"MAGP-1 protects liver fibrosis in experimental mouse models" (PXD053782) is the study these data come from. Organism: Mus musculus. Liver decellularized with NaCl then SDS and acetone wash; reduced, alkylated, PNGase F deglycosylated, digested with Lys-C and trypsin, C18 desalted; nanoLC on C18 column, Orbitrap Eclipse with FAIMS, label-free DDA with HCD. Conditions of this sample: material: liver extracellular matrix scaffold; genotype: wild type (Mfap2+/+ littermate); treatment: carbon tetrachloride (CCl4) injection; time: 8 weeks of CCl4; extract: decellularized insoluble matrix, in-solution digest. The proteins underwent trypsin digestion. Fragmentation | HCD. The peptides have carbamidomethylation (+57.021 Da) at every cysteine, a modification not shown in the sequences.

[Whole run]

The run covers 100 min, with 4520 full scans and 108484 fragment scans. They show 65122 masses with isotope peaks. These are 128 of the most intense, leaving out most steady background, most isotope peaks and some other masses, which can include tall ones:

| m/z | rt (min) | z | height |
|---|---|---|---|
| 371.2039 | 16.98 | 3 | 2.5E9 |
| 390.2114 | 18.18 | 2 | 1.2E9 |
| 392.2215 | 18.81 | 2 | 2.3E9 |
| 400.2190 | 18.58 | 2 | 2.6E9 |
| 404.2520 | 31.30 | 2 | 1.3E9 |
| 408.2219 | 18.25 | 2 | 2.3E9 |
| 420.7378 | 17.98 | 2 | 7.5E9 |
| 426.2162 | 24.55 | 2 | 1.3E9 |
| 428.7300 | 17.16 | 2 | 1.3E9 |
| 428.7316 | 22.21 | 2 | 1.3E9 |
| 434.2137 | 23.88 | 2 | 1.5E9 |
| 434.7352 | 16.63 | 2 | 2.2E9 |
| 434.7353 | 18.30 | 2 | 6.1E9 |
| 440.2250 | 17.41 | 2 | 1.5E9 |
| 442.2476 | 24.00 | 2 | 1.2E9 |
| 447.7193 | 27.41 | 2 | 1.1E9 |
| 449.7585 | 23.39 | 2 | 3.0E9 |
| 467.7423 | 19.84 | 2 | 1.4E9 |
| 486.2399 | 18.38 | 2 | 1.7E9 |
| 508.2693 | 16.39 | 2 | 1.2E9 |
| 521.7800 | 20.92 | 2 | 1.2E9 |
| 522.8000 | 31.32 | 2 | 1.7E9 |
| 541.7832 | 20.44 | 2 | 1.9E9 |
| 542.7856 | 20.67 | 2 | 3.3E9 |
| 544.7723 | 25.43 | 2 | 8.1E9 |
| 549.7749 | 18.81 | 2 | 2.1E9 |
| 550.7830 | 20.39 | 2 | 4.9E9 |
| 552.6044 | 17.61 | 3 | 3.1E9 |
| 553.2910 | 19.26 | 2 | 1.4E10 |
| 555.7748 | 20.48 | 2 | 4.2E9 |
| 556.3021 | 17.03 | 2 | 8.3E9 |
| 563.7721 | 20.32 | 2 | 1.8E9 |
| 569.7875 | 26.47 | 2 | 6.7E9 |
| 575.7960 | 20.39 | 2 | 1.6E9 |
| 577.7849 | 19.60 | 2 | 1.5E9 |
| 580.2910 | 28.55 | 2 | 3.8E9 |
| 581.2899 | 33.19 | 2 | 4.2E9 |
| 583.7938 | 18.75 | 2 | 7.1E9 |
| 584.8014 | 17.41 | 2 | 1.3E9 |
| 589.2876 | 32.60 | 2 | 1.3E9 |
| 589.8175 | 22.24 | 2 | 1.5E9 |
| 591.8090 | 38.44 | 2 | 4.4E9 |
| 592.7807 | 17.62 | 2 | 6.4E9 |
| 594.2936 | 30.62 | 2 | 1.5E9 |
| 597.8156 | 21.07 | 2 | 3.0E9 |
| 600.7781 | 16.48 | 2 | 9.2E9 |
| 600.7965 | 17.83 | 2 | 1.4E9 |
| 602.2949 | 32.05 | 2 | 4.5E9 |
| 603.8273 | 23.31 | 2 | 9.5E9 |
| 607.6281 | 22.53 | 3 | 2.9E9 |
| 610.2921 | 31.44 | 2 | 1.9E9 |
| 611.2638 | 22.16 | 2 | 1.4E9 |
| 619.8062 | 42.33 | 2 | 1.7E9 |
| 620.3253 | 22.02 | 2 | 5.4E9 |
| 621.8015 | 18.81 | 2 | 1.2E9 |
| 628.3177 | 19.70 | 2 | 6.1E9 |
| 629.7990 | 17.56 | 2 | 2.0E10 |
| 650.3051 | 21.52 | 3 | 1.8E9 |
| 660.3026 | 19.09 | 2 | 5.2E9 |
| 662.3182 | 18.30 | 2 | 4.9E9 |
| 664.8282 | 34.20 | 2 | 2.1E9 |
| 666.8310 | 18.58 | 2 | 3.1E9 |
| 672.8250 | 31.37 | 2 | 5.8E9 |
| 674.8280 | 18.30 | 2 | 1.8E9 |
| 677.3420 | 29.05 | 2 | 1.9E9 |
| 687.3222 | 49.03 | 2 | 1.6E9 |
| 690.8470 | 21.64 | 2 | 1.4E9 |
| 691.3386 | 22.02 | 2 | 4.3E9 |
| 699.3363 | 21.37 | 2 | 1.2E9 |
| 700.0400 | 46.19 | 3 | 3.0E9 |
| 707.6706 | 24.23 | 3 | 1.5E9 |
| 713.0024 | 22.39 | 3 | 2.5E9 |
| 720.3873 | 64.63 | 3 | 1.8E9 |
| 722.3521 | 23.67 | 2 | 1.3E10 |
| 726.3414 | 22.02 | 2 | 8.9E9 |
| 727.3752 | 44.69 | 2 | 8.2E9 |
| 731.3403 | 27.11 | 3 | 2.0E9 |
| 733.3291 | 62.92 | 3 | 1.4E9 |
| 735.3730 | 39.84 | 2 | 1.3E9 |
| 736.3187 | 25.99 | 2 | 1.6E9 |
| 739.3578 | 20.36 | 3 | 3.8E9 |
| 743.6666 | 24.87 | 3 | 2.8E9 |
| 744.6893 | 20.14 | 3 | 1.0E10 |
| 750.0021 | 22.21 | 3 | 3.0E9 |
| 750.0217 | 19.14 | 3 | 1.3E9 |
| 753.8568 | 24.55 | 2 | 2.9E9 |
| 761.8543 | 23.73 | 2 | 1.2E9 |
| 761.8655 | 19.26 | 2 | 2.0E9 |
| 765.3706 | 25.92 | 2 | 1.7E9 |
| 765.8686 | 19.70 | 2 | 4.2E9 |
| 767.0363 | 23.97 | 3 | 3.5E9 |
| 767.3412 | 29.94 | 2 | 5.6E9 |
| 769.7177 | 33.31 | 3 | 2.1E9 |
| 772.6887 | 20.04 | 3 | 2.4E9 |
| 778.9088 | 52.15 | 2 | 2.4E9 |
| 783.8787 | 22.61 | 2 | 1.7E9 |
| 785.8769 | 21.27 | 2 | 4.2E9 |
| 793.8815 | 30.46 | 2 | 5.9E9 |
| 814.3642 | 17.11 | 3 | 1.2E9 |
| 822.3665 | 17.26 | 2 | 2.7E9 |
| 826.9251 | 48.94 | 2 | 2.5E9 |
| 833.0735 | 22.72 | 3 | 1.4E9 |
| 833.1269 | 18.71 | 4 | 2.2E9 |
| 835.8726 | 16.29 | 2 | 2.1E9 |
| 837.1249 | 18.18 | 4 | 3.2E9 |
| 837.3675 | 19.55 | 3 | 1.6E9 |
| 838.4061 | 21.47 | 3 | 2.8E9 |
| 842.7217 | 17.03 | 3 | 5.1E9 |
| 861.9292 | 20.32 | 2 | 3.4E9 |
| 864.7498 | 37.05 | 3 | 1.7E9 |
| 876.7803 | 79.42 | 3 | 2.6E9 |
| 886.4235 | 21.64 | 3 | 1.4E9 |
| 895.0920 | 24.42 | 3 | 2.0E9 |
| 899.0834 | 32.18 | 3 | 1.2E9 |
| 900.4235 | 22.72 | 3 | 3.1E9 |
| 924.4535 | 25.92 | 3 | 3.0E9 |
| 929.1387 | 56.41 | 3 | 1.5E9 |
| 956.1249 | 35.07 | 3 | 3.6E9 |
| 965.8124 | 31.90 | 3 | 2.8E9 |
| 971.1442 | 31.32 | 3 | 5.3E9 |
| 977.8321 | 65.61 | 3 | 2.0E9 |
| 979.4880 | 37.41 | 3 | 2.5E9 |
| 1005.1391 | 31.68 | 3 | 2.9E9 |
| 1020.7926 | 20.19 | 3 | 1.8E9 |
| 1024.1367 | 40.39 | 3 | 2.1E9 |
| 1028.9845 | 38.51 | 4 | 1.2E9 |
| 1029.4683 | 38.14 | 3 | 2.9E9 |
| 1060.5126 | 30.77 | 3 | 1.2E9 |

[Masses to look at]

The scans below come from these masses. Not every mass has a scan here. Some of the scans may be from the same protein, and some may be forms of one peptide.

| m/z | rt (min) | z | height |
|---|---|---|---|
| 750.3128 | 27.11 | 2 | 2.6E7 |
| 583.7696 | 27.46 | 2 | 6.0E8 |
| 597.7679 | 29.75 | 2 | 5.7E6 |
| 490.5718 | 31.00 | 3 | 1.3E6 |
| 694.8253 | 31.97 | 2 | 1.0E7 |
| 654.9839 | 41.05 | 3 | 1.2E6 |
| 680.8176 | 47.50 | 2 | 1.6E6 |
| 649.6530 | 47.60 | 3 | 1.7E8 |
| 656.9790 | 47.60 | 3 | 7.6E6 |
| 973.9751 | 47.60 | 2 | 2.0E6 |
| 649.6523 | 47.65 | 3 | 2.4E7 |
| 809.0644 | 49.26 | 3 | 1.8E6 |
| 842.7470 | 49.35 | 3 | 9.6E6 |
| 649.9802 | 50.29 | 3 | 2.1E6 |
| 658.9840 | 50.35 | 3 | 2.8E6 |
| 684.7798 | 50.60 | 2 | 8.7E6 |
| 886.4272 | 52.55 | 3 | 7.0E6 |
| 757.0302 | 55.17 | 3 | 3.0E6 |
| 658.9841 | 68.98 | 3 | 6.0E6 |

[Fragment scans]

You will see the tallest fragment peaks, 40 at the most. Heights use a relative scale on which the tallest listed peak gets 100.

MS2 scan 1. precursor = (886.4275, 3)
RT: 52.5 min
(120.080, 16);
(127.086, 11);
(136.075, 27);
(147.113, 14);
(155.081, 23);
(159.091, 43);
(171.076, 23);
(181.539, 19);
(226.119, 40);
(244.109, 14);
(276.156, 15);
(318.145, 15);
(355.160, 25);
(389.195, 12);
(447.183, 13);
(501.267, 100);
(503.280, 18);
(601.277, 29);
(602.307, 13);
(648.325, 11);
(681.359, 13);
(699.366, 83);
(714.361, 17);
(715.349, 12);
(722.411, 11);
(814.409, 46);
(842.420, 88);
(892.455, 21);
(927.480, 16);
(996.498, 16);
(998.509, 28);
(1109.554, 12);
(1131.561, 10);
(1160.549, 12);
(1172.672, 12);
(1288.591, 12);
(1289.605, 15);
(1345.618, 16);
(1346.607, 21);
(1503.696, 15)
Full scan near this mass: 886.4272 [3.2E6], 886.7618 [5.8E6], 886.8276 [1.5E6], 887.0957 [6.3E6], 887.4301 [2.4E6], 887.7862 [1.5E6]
Peak annotations: 147.113 -> y_1, 276.156 -> y_2, 501.267 -> y_4, 602.307 -> y_5, 699.366 -> y_6, 927.480 -> y_8, 998.509 -> y_9, 389.195 -> b_3, 601.277 -> b_5, 714.361 -> b_6, 842.420 -> b_7, 996.498 -> b_9, 1288.591 -> b_11, 1345.618 -> b_12, 681.359 -> y_6-H2O, 1109.554 -> y_10-NH3, 648.325 -> y_11-NH3++, 127.086 -> internal PG-CO, 155.081 -> internal PG, 226.119 -> internal QP, 244.109 -> internal GW, 318.145 -> internal PGY, 355.160 -> internal PQE, 136.075 -> immonium Y, 159.091 -> immonium W, 1289.605 -> b_11 isotope
Best match: MTRPDLQPGYEGWQAIDPTPQEK [99%]

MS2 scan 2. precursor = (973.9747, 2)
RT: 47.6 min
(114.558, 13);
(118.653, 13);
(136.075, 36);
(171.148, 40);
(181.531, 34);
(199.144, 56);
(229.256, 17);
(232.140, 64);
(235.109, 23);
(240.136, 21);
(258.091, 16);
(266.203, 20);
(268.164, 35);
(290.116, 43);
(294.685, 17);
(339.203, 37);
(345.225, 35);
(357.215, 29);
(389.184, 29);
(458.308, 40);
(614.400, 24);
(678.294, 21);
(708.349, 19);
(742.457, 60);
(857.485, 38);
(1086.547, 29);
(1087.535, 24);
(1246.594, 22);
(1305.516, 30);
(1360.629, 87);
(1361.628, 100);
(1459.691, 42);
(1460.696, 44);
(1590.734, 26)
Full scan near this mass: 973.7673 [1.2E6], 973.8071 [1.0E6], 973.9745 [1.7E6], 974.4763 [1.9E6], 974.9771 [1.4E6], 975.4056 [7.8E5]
Peak annotations: 232.140 -> y_2, 345.225 -> y_3, 458.308 -> y_4, 614.400 -> y_6, 742.457 -> y_7, 857.485 -> y_8, 1086.547 -> y_10, 1246.594 -> y_11, 1360.629 -> y_12, 1459.691 -> y_13, 1590.734 -> y_14, 199.144 -> b_2, 357.215 -> b_4, 268.164 -> b_3-H2O, 339.203 -> b_4-H2O, 171.148 -> a_2, 290.116 -> internal SAM, 389.184 -> internal VSAM, 1361.628 -> y_12 isotope, 1460.696 -> y_13 isotope
Best match: VVSAMVNCNDDQGVLLGR [99%]

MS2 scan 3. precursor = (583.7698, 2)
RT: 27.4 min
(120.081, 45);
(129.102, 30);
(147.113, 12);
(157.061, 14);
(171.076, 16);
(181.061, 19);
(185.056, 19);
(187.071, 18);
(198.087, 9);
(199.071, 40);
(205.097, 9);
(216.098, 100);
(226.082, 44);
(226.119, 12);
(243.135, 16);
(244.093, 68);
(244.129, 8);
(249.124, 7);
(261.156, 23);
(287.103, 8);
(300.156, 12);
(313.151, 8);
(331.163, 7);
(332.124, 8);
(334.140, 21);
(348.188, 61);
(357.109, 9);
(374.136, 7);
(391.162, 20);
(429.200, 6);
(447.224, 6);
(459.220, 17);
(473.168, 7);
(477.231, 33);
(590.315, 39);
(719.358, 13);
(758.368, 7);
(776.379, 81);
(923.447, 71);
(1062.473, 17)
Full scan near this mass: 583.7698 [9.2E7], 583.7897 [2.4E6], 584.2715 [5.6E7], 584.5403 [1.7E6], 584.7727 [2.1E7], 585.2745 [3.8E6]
Peak annotations: 147.113 -> y_1, 261.156 -> y_2, 348.188 -> y_3, 477.231 -> y_4, 590.315 -> y_5, 719.358 -> y_6, 776.379 -> y_7, 923.447 -> y_8, 244.093 -> b_2, 391.162 -> b_3, 129.102 -> y_1-H2O, 244.129 -> y_2-NH3, 331.163 -> y_3-NH3, 459.220 -> y_4-H2O, 758.368 -> y_7-H2O, 226.082 -> b_2-H2O, 374.136 -> b_3-NH3, 216.098 -> a_2, 187.071 -> internal GE, 205.097 -> internal FG, 243.135 -> internal EL, 300.156 -> internal GEL, 334.140 -> internal EFG, 429.200 -> internal GELE, 447.224 -> internal FGEL, 120.081 -> immonium F
Best match: NEFGELESNK [99%]

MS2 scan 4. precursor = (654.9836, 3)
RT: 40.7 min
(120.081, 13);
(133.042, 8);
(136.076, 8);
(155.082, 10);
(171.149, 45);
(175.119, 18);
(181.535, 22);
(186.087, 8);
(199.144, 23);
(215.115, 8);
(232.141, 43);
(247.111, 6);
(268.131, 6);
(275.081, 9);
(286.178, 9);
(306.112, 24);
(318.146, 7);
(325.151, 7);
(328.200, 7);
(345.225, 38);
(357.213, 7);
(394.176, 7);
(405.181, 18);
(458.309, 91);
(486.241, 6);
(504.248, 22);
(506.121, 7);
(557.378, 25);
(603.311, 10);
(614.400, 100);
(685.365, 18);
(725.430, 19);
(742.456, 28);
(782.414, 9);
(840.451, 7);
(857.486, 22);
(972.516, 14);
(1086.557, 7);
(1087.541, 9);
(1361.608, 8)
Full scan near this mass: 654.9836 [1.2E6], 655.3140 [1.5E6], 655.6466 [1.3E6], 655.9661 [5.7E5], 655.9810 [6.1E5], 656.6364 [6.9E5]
Against scan 2, the neutral mass is about 15.99 Da heavier. Recurring here: that scan's b_4, y_2, y_3, y_4, y_6, y_7, y_8 and y_10.
Peak annotations: 175.119 -> y_1, 232.141 -> y_2, 345.225 -> y_3, 458.309 -> y_4, 557.378 -> y_5, 614.400 -> y_6, 742.456 -> y_7, 857.486 -> y_8, 972.516 -> y_9, 1086.557 -> y_10, 199.144 -> b_2, 286.178 -> b_3, 357.213 -> b_4, 504.248 -> b_5, 603.311 -> b_6, 215.115 -> y_2-NH3, 328.200 -> y_3-NH3, 725.430 -> y_7-NH3, 840.451 -> y_8-NH3, 486.241 -> b_5-H2O, 171.149 -> a_2, 186.087 -> internal QG, 247.111 -> internal M(ox)V, 275.081 -> internal NC, 306.112 -> internal SAM(ox), 318.146 -> internal AM(ox)V, 405.181 -> internal VSAM(ox), 133.042 -> immonium C(cam)
Best match: VVSAM(ox)VNCNDDQGVLLGR [99%]

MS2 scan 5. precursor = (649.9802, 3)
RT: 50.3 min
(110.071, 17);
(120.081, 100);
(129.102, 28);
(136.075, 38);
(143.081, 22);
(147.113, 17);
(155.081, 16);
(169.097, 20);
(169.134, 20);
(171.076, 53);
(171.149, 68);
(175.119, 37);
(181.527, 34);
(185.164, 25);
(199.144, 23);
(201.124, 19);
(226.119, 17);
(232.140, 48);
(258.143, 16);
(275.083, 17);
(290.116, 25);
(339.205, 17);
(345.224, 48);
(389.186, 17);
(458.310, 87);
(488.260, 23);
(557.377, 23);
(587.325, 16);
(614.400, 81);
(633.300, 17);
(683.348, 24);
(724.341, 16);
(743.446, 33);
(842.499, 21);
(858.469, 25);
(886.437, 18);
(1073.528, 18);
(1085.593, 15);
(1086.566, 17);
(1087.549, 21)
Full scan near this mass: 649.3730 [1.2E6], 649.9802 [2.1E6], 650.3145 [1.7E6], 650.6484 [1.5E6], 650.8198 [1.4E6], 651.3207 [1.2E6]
Compared with scan 2, the neutral mass is about 0.98 Da heavier. The peaks in common include scan 2's b_2, y_2, y_3, y_4 and y_6. Shifted by that mass: scan 2's y_7 to 743.446, y_8 to 858.469, y_10 to 1087.549.
Peak annotations: 175.119 -> y_1, 232.140 -> y_2, 345.224 -> y_3, 458.310 -> y_4, 557.377 -> y_5, 614.400 -> y_6, 743.446 -> y_7, 858.469 -> y_8, 1087.549 -> y_10, 199.144 -> b_2, 488.260 -> b_5, 587.325 -> b_6, 339.205 -> b_4-H2O, 683.348 -> b_7-H2O, 171.149 -> a_2, 258.143 -> internal VSA, 275.083 -> internal NC, 290.116 -> internal SAM, 389.186 -> internal VSAM
Best match: VVSAMVNCNDDQ(deam)GVLLGR [98%]

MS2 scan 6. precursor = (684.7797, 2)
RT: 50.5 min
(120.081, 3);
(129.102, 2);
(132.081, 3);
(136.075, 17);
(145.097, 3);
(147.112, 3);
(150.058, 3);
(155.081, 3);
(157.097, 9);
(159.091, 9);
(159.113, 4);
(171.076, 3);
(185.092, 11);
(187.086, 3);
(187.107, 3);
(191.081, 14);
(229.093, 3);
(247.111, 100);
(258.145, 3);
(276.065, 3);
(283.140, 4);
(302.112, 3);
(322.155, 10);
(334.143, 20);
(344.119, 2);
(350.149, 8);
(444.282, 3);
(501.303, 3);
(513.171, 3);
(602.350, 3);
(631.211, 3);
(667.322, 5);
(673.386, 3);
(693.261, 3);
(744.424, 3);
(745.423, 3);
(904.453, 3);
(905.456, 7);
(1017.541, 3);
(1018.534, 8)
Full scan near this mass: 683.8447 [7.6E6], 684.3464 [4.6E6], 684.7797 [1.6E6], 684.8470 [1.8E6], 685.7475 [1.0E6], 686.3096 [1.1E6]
Peak annotations: 150.058 -> y_1, 247.111 -> y_2, 334.143 -> y_3, 302.112 -> b_2, 693.261 -> b_5, 513.171 -> b_4-NH3, 157.097 -> internal SP-CO, 185.092 -> internal SP, 229.093 -> internal NN, 258.145 -> internal GIS, 344.119 -> internal DNN, 136.075 -> immonium Y, 159.091 -> immonium W
Best match: WDNNYGDGISPM [85%]

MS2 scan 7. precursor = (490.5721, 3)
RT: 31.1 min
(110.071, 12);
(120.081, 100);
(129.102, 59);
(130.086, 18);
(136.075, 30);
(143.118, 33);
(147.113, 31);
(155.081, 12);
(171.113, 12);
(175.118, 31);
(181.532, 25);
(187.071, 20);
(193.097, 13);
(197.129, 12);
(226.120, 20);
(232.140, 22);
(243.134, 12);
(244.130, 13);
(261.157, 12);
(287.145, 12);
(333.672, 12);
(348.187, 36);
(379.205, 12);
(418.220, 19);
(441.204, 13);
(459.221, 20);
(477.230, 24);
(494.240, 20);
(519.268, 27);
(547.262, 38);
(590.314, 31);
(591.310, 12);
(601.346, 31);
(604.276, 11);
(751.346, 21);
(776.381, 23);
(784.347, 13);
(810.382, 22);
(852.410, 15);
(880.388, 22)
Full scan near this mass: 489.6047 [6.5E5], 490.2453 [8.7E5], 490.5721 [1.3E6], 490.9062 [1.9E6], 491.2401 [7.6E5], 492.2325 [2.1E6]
Against scan 3, this peptide measures about 303.17 Da heavier. The peaks in common include that scan's y_1, y_2, y_3, y_4, y_5 and y_7. Shifted by that mass: that scan's b_2 to 547.262 (b_4 here).
Peak annotations: 147.113 -> y_1, 261.157 -> y_2, 348.187 -> y_3, 477.230 -> y_4, 590.314 -> y_5, 776.381 -> y_7, 418.220 -> b_3, 547.262 -> b_4, 751.346 -> b_6, 880.388 -> b_7, 129.102 -> y_1-H2O, 130.086 -> y_1-NH3, 244.130 -> y_2-NH3, 459.221 -> y_4-H2O, 519.268 -> a_4, 187.071 -> internal GE, 243.134 -> internal EL, 120.081 -> immonium F
Best match: FRNEFGELESNK [99%]

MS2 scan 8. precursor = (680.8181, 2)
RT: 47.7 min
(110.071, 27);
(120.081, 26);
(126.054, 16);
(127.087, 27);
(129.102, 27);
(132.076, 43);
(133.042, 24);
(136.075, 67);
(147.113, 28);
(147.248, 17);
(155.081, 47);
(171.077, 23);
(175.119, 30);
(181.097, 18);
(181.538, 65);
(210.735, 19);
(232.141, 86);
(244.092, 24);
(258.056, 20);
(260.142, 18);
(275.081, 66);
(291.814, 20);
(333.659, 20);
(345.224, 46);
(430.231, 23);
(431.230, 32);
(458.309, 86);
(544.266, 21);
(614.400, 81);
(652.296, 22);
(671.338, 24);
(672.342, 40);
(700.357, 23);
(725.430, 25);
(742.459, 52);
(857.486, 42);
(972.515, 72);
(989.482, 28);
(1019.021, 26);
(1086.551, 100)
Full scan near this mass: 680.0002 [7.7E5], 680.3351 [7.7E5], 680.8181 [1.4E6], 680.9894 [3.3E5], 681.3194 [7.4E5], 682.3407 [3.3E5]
Relative to scan 2, the neutral mass is about 586.31 Da lighter. Recurring here: scan 2's y_2, y_3, y_4, y_6, y_7, y_8 and y_10.
Peak annotations: 175.119 -> y_1, 232.141 -> y_2, 345.224 -> y_3, 458.309 -> y_4, 614.400 -> y_6, 742.459 -> y_7, 857.486 -> y_8, 972.515 -> y_9, 1086.551 -> y_10, 275.081 -> b_2, 725.430 -> y_7-NH3, 258.056 -> b_2-NH3, 244.092 -> internal DQ, 133.042 -> immonium C(cam)
Best match: NCNDDQGVLLGR [99%]

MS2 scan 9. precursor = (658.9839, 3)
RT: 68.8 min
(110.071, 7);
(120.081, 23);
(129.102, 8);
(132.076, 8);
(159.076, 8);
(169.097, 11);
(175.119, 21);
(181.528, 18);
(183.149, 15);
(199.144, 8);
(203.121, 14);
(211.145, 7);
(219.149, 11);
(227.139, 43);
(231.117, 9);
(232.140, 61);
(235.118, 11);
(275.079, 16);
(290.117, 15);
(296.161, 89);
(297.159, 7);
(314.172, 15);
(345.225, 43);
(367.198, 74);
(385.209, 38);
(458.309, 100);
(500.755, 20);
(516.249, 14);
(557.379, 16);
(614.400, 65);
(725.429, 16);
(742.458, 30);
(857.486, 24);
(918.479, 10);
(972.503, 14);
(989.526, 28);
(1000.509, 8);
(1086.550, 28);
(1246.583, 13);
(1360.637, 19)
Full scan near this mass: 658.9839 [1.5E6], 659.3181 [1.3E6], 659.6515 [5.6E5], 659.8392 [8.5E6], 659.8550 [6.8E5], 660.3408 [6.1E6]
Against scan 2, the neutral mass is about 28.00 Da heavier. The peaks in common include that scan's y_3, y_4, y_6, y_7, y_8, y_10, y_11 and y_12. Moved by the same mass: that scan's b_2 to 227.139, b_4 to 385.209.
Peak annotations: 175.119 -> y_1, 232.140 -> y_2, 345.225 -> y_3, 458.309 -> y_4, 557.379 -> y_5, 614.400 -> y_6, 742.458 -> y_7, 857.486 -> y_8, 972.503 -> y_9, 1086.550 -> y_10, 1246.583 -> y_11, 1360.637 -> y_12, 227.139 -> b_2, 314.172 -> b_3, 385.209 -> b_4, 516.249 -> b_5, 725.429 -> y_7-NH3, 296.161 -> b_3-H2O, 367.198 -> b_4-H2O, 199.144 -> a_2, 159.076 -> internal SA, 203.121 -> internal MV-CO, 231.117 -> internal MV, 275.079 -> internal NC, 290.117 -> internal SAM
Best match: (fo)-VVSAMVNCNDDQGVLLGR [85%]

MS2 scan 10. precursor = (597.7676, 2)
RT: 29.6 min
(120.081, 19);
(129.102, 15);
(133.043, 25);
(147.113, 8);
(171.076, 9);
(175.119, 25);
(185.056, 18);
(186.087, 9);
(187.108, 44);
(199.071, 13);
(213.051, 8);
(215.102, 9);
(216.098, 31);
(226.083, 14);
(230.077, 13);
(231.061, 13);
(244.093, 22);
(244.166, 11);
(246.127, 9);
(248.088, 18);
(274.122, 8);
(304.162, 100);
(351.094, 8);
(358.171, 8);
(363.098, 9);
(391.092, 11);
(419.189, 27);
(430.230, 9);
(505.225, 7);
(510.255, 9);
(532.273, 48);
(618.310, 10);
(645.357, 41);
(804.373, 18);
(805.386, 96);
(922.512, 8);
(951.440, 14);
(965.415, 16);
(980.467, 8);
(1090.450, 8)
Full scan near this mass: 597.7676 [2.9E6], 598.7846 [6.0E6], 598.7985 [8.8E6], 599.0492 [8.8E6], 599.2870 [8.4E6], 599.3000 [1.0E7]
Against scan 3, this peptide measures about 28.00 Da heavier. The peaks in common include that scan's b_2 and y_1. Moved by the same mass: scan 3's y_4 to 505.225, y_5 to 618.310, y_7 to 804.373, y_8 to 951.440.
Peak annotations: 147.113 -> y_1, 505.225 -> y_4, 618.310 -> y_5, 804.373 -> y_7, 951.440 -> y_8, 244.093 -> b_2, 129.102 -> y_1-H2O, 358.171 -> y_3-H2O, 226.083 -> b_2-H2O, 216.098 -> a_2, 120.081 -> immonium F
Best match: NEFGELES(fo)NK [85%]

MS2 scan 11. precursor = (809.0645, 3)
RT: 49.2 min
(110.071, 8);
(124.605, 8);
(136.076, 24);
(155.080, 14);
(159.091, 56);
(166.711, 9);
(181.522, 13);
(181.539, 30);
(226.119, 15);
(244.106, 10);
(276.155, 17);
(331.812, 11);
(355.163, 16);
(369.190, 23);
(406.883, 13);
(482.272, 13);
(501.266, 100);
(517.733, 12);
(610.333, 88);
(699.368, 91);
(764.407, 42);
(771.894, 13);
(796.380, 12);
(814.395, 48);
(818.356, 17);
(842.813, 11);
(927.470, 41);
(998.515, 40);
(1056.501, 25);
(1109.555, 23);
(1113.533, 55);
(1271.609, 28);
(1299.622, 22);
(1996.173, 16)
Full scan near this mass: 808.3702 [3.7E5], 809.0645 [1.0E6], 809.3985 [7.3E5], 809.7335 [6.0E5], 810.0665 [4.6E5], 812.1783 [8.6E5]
Relative to scan 1, the neutral mass is about 232.09 Da lighter. Recurring here: that scan's y_2, y_4, y_6 and y_9. Shifted by that mass: that scan's b_5 to 369.190 (b_3 here), b_6 to 482.272 (b_4 here), b_7 to 610.333 (b_5 here), b_9 to 764.407 (b_7 here), b_11 to 1056.501 (b_9 here).
Peak annotations: 276.155 -> y_2, 501.266 -> y_4, 699.368 -> y_6, 814.395 -> y_7, 998.515 -> y_9, 369.190 -> b_3, 482.272 -> b_4, 610.333 -> b_5, 764.407 -> b_7, 927.470 -> b_8, 1056.501 -> b_9, 1113.533 -> b_10, 1299.622 -> b_11, 796.380 -> y_7-H2O, 1109.555 -> y_10-NH3, 155.080 -> internal PG, 226.119 -> internal QP, 244.106 -> internal GW, 355.163 -> internal PQE, 136.076 -> immonium Y, 159.091 -> immonium W
Best match: RPDLQPGYEGWQAIDPTPQEK [99%]

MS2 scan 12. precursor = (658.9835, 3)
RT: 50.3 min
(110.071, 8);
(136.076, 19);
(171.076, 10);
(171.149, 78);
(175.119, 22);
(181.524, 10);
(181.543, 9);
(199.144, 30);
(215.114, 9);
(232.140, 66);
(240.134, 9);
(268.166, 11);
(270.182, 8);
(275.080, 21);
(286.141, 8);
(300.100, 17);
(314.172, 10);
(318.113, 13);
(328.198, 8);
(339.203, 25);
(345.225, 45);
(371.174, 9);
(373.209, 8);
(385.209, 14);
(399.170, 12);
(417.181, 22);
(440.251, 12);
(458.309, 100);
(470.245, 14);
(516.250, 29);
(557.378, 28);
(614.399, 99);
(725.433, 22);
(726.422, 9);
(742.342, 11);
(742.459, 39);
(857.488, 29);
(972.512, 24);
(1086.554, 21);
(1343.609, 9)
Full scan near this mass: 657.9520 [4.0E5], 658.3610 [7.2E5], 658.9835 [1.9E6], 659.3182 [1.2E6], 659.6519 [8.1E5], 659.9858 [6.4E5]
The same precursor as scan 9, but 18 min earlier. A modification may sit on another residue here, which would move the fragments between the two sites. Shared peaks include scan 9's y_3, y_4, y_5, y_6, y_7, y_8, y_9 and y_10.
Peak annotations: 175.119 -> y_1, 232.140 -> y_2, 345.225 -> y_3, 458.309 -> y_4, 557.378 -> y_5, 614.399 -> y_6, 742.459 -> y_7, 857.488 -> y_8, 972.512 -> y_9, 1086.554 -> y_10, 199.144 -> b_2, 314.172 -> b_3, 385.209 -> b_4, 516.250 -> b_5, 215.114 -> y_2-NH3, 328.198 -> y_3-NH3, 725.433 -> y_7-NH3, 1343.609 -> y_12-NH3, 171.149 -> a_2, 270.182 -> internal GVL, 275.080 -> internal NC, 286.141 -> internal VS(fo)A, 300.100 -> internal S(fo)AM-H2O, 318.113 -> internal S(fo)AM, 417.181 -> internal VS(fo)AM
Best match: VVS(fo)AMVNCNDDQGVLLGR [65%] or (fo)-VVSAMVNCNDDQGVLLGR [20%]

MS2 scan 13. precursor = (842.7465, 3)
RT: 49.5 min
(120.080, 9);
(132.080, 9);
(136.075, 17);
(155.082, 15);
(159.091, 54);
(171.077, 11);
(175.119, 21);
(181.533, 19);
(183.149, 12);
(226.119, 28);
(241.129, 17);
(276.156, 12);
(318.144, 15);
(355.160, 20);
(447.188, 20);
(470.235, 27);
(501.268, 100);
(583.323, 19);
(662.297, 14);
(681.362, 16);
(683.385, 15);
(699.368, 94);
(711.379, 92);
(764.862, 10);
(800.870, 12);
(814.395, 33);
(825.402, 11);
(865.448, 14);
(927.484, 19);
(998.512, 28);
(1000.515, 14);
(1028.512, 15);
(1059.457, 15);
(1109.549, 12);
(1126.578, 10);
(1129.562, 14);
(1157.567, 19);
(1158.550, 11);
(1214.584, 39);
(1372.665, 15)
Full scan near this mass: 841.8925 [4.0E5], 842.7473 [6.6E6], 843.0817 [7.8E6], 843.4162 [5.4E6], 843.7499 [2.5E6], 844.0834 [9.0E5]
Compared with scan 11, the neutral mass is about 101.05 Da heavier. Recurring here: that scan's y_2, y_4, y_6, y_7 and y_9. Moved by the same mass: scan 11's b_3 to 470.235 (b_4 here), b_4 to 583.323 (b_5 here), b_5 to 711.379 (b_6 here), b_7 to 865.448 (b_8 here), b_8 to 1028.512 (b_9 here).
Peak annotations: 276.156 -> y_2, 501.268 -> y_4, 699.368 -> y_6, 814.395 -> y_7, 927.484 -> y_8, 998.512 -> y_9, 1126.578 -> y_10, 470.235 -> b_4, 583.323 -> b_5, 711.379 -> b_6, 865.448 -> b_8, 1028.512 -> b_9, 1157.567 -> b_10, 1214.584 -> b_11, 764.862 -> b_13++, 681.362 -> y_6-H2O, 1109.549 -> y_10-NH3, 241.129 -> b_2-NH3, 683.385 -> a_6, 1129.562 -> a_10, 155.082 -> internal PG, 226.119 -> internal QP, 318.144 -> internal PGY, 355.160 -> internal PQE, 447.188 -> internal PGYE, 136.075 -> immonium Y, 159.091 -> immonium W
Best match: TRPDLQPGYEGWQAIDPTPQEK [99%]

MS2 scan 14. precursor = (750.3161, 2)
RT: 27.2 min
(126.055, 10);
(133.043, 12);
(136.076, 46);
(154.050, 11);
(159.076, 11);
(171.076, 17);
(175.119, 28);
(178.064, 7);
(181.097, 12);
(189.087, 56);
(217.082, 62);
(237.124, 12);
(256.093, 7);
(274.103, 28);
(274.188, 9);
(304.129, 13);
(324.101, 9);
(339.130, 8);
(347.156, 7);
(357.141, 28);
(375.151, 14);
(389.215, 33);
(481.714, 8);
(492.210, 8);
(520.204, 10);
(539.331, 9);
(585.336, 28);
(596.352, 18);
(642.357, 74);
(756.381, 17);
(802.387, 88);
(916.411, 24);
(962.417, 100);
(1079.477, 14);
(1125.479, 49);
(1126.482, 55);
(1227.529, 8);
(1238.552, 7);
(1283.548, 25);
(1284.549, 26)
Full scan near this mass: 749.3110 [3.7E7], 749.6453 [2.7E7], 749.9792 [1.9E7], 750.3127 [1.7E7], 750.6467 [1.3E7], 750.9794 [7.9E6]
Peak annotations: 175.119 -> y_1, 274.188 -> y_2, 389.215 -> y_3, 585.336 -> y_5, 642.357 -> y_6, 802.387 -> y_7, 962.417 -> y_8, 481.714 -> y_8++, 1125.479 -> y_9, 1283.548 -> y_11, 217.082 -> b_2, 274.103 -> b_3, 375.151 -> b_4, 256.093 -> b_3-H2O, 357.141 -> b_4-H2O, 520.204 -> b_5-H2O, 189.087 -> a_2, 347.156 -> a_4, 159.076 -> internal GT, 324.101 -> internal YC, 133.043 -> immonium C(cam), 136.076 -> immonium Y, 1126.482 -> y_9 isotope, 1284.549 -> y_11 isotope
Best match: SEGTYCCGPVS(fo)VR [90%]

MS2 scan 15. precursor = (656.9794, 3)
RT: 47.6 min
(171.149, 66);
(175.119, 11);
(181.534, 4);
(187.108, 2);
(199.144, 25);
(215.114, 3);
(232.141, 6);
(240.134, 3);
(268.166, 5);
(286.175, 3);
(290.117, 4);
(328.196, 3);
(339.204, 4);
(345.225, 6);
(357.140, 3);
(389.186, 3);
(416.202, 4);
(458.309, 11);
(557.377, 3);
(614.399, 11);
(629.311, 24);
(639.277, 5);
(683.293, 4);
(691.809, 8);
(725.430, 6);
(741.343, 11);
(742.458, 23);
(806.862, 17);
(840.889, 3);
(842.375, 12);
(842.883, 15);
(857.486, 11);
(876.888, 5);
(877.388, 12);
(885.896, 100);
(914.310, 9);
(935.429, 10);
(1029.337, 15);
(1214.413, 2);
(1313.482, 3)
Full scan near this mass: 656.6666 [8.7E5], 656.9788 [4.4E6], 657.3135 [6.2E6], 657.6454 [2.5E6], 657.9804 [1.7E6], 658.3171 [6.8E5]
Against scan 2, the neutral mass is about 21.98 Da heavier. Shared peaks include scan 2's b_2, y_2, y_3, y_4, y_6, y_7 and y_8.
Peak annotations: 175.119 -> y_1, 232.141 -> y_2, 345.225 -> y_3, 458.309 -> y_4, 557.377 -> y_5, 614.399 -> y_6, 742.458 -> y_7, 857.486 -> y_8, 691.809 -> y_12++, 741.343 -> y_13++, 806.862 -> y_14++, 842.375 -> y_15++, 885.896 -> y_16++, 935.429 -> y_17++, 199.144 -> b_2, 286.175 -> b_3, 215.114 -> y_2-NH3, 328.196 -> y_3-NH3, 725.430 -> y_7-NH3, 683.293 -> y_12-NH3++, 876.888 -> y_16-H2O++, 877.388 -> y_16-NH3++, 268.166 -> b_3-H2O, 339.204 -> b_4-H2O, 171.149 -> a_2, 187.108 -> internal VS, 290.117 -> internal SAM, 389.186 -> internal VSAM, 842.883 -> y_15++ isotope
Best match: VVSAMVNCNDDQGVLLGR, carrying a sodium ion in place of a proton (+21.982 Da) at an undetermined site [90%]

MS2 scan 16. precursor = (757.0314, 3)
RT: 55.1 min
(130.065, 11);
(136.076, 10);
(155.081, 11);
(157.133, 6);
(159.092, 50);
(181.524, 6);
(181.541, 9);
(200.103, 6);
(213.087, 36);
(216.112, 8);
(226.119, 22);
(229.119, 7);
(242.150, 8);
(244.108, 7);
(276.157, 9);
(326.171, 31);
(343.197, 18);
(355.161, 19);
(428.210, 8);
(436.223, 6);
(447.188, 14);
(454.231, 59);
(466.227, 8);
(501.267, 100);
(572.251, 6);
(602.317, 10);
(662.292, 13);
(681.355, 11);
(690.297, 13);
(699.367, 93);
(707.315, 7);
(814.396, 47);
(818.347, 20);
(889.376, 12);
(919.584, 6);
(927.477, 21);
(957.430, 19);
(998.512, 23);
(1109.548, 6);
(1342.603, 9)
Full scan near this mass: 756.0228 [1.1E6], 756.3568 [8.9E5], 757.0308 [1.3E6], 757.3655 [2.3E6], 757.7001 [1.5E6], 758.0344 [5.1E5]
Compared with scan 11, the neutral mass is about 156.10 Da lighter. Recurring here: scan 11's y_2, y_4, y_6, y_7 and y_9. Moved by the same mass: that scan's b_3 to 213.087 (b_2 here), b_4 to 326.171 (b_3 here), b_5 to 454.231 (b_4 here), b_10 to 957.430 (b_9 here).
Peak annotations: 276.157 -> y_2, 501.267 -> y_4, 602.317 -> y_5, 699.367 -> y_6, 814.396 -> y_7, 927.477 -> y_8, 998.512 -> y_9, 213.087 -> b_2, 326.171 -> b_3, 454.231 -> b_4, 957.430 -> b_9, 1342.603 -> b_12, 681.355 -> y_6-H2O, 1109.548 -> y_10-NH3, 436.223 -> b_4-H2O, 155.081 -> internal PG, 200.103 -> internal QA, 216.112 -> internal GW-CO, 226.119 -> internal QP, 229.119 -> internal DL, 242.150 -> internal LQ, 244.108 -> internal GW, 355.161 -> internal PQE, 447.188 -> internal PGYE, 136.076 -> immonium Y, 159.092 -> immonium W
Best match: PDLQPGYEGWQAIDPTPQEK [99%]

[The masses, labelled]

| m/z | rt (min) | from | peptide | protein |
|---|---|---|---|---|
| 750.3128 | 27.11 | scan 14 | SEGTYCCGPVS(fo)VR | Tgm2 |
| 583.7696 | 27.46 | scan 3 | NEFGELESNK | Tgm2 |
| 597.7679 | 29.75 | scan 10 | NEFGELES(fo)NK | Tgm2 |
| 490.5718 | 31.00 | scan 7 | FRNEFGELESNK | Tgm2 |
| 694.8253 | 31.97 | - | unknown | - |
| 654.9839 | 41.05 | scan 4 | VVSAM(ox)VNCNDDQGVLLGR | Tgm2 |
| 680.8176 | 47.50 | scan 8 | NCNDDQGVLLGR | Tgm2 |
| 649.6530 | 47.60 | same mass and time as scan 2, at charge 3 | VVSAMVNCNDDQGVLLGR | Tgm2 |
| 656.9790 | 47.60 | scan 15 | VVSAMVNCNDDQGVLLGR and a sodium ion in place of a proton (+21.982 Da), position not fixed by the fragments | Tgm2 |
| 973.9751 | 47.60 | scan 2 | VVSAMVNCNDDQGVLLGR | Tgm2 |
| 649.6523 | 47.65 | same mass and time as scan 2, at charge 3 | VVSAMVNCNDDQGVLLGR | Tgm2 |
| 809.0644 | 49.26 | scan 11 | RPDLQPGYEGWQAIDPTPQEK | Tgm2 |
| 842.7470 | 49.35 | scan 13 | TRPDLQPGYEGWQAIDPTPQEK | Tgm2 |
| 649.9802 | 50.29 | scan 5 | VVSAMVNCNDDQ(deam)GVLLGR | Tgm2 |
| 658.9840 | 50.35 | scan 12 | VVS(fo)AMVNCNDDQGVLLGR (site uncertain) | Tgm2 |
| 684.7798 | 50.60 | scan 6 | WDNNYGDGISPM | Tgm2 |
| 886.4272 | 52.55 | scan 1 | MTRPDLQPGYEGWQAIDPTPQEK | Tgm2 |
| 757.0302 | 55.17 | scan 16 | PDLQPGYEGWQAIDPTPQEK | Tgm2 |
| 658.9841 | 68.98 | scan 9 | (fo)-VVSAMVNCNDDQGVLLGR | Tgm2 |

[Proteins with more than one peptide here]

- Scans 1, 2, 3, 4, 5, 6, 7, 8, 9, 10, 11, 12, 13, 14, 15 and 16: 10 peptides of Protein-glutamine gamma-glutamyltransferase 2 (Tgm2, P21981). These scans cover residues 223-252, 316-327 and 342-377 of its 686 residues.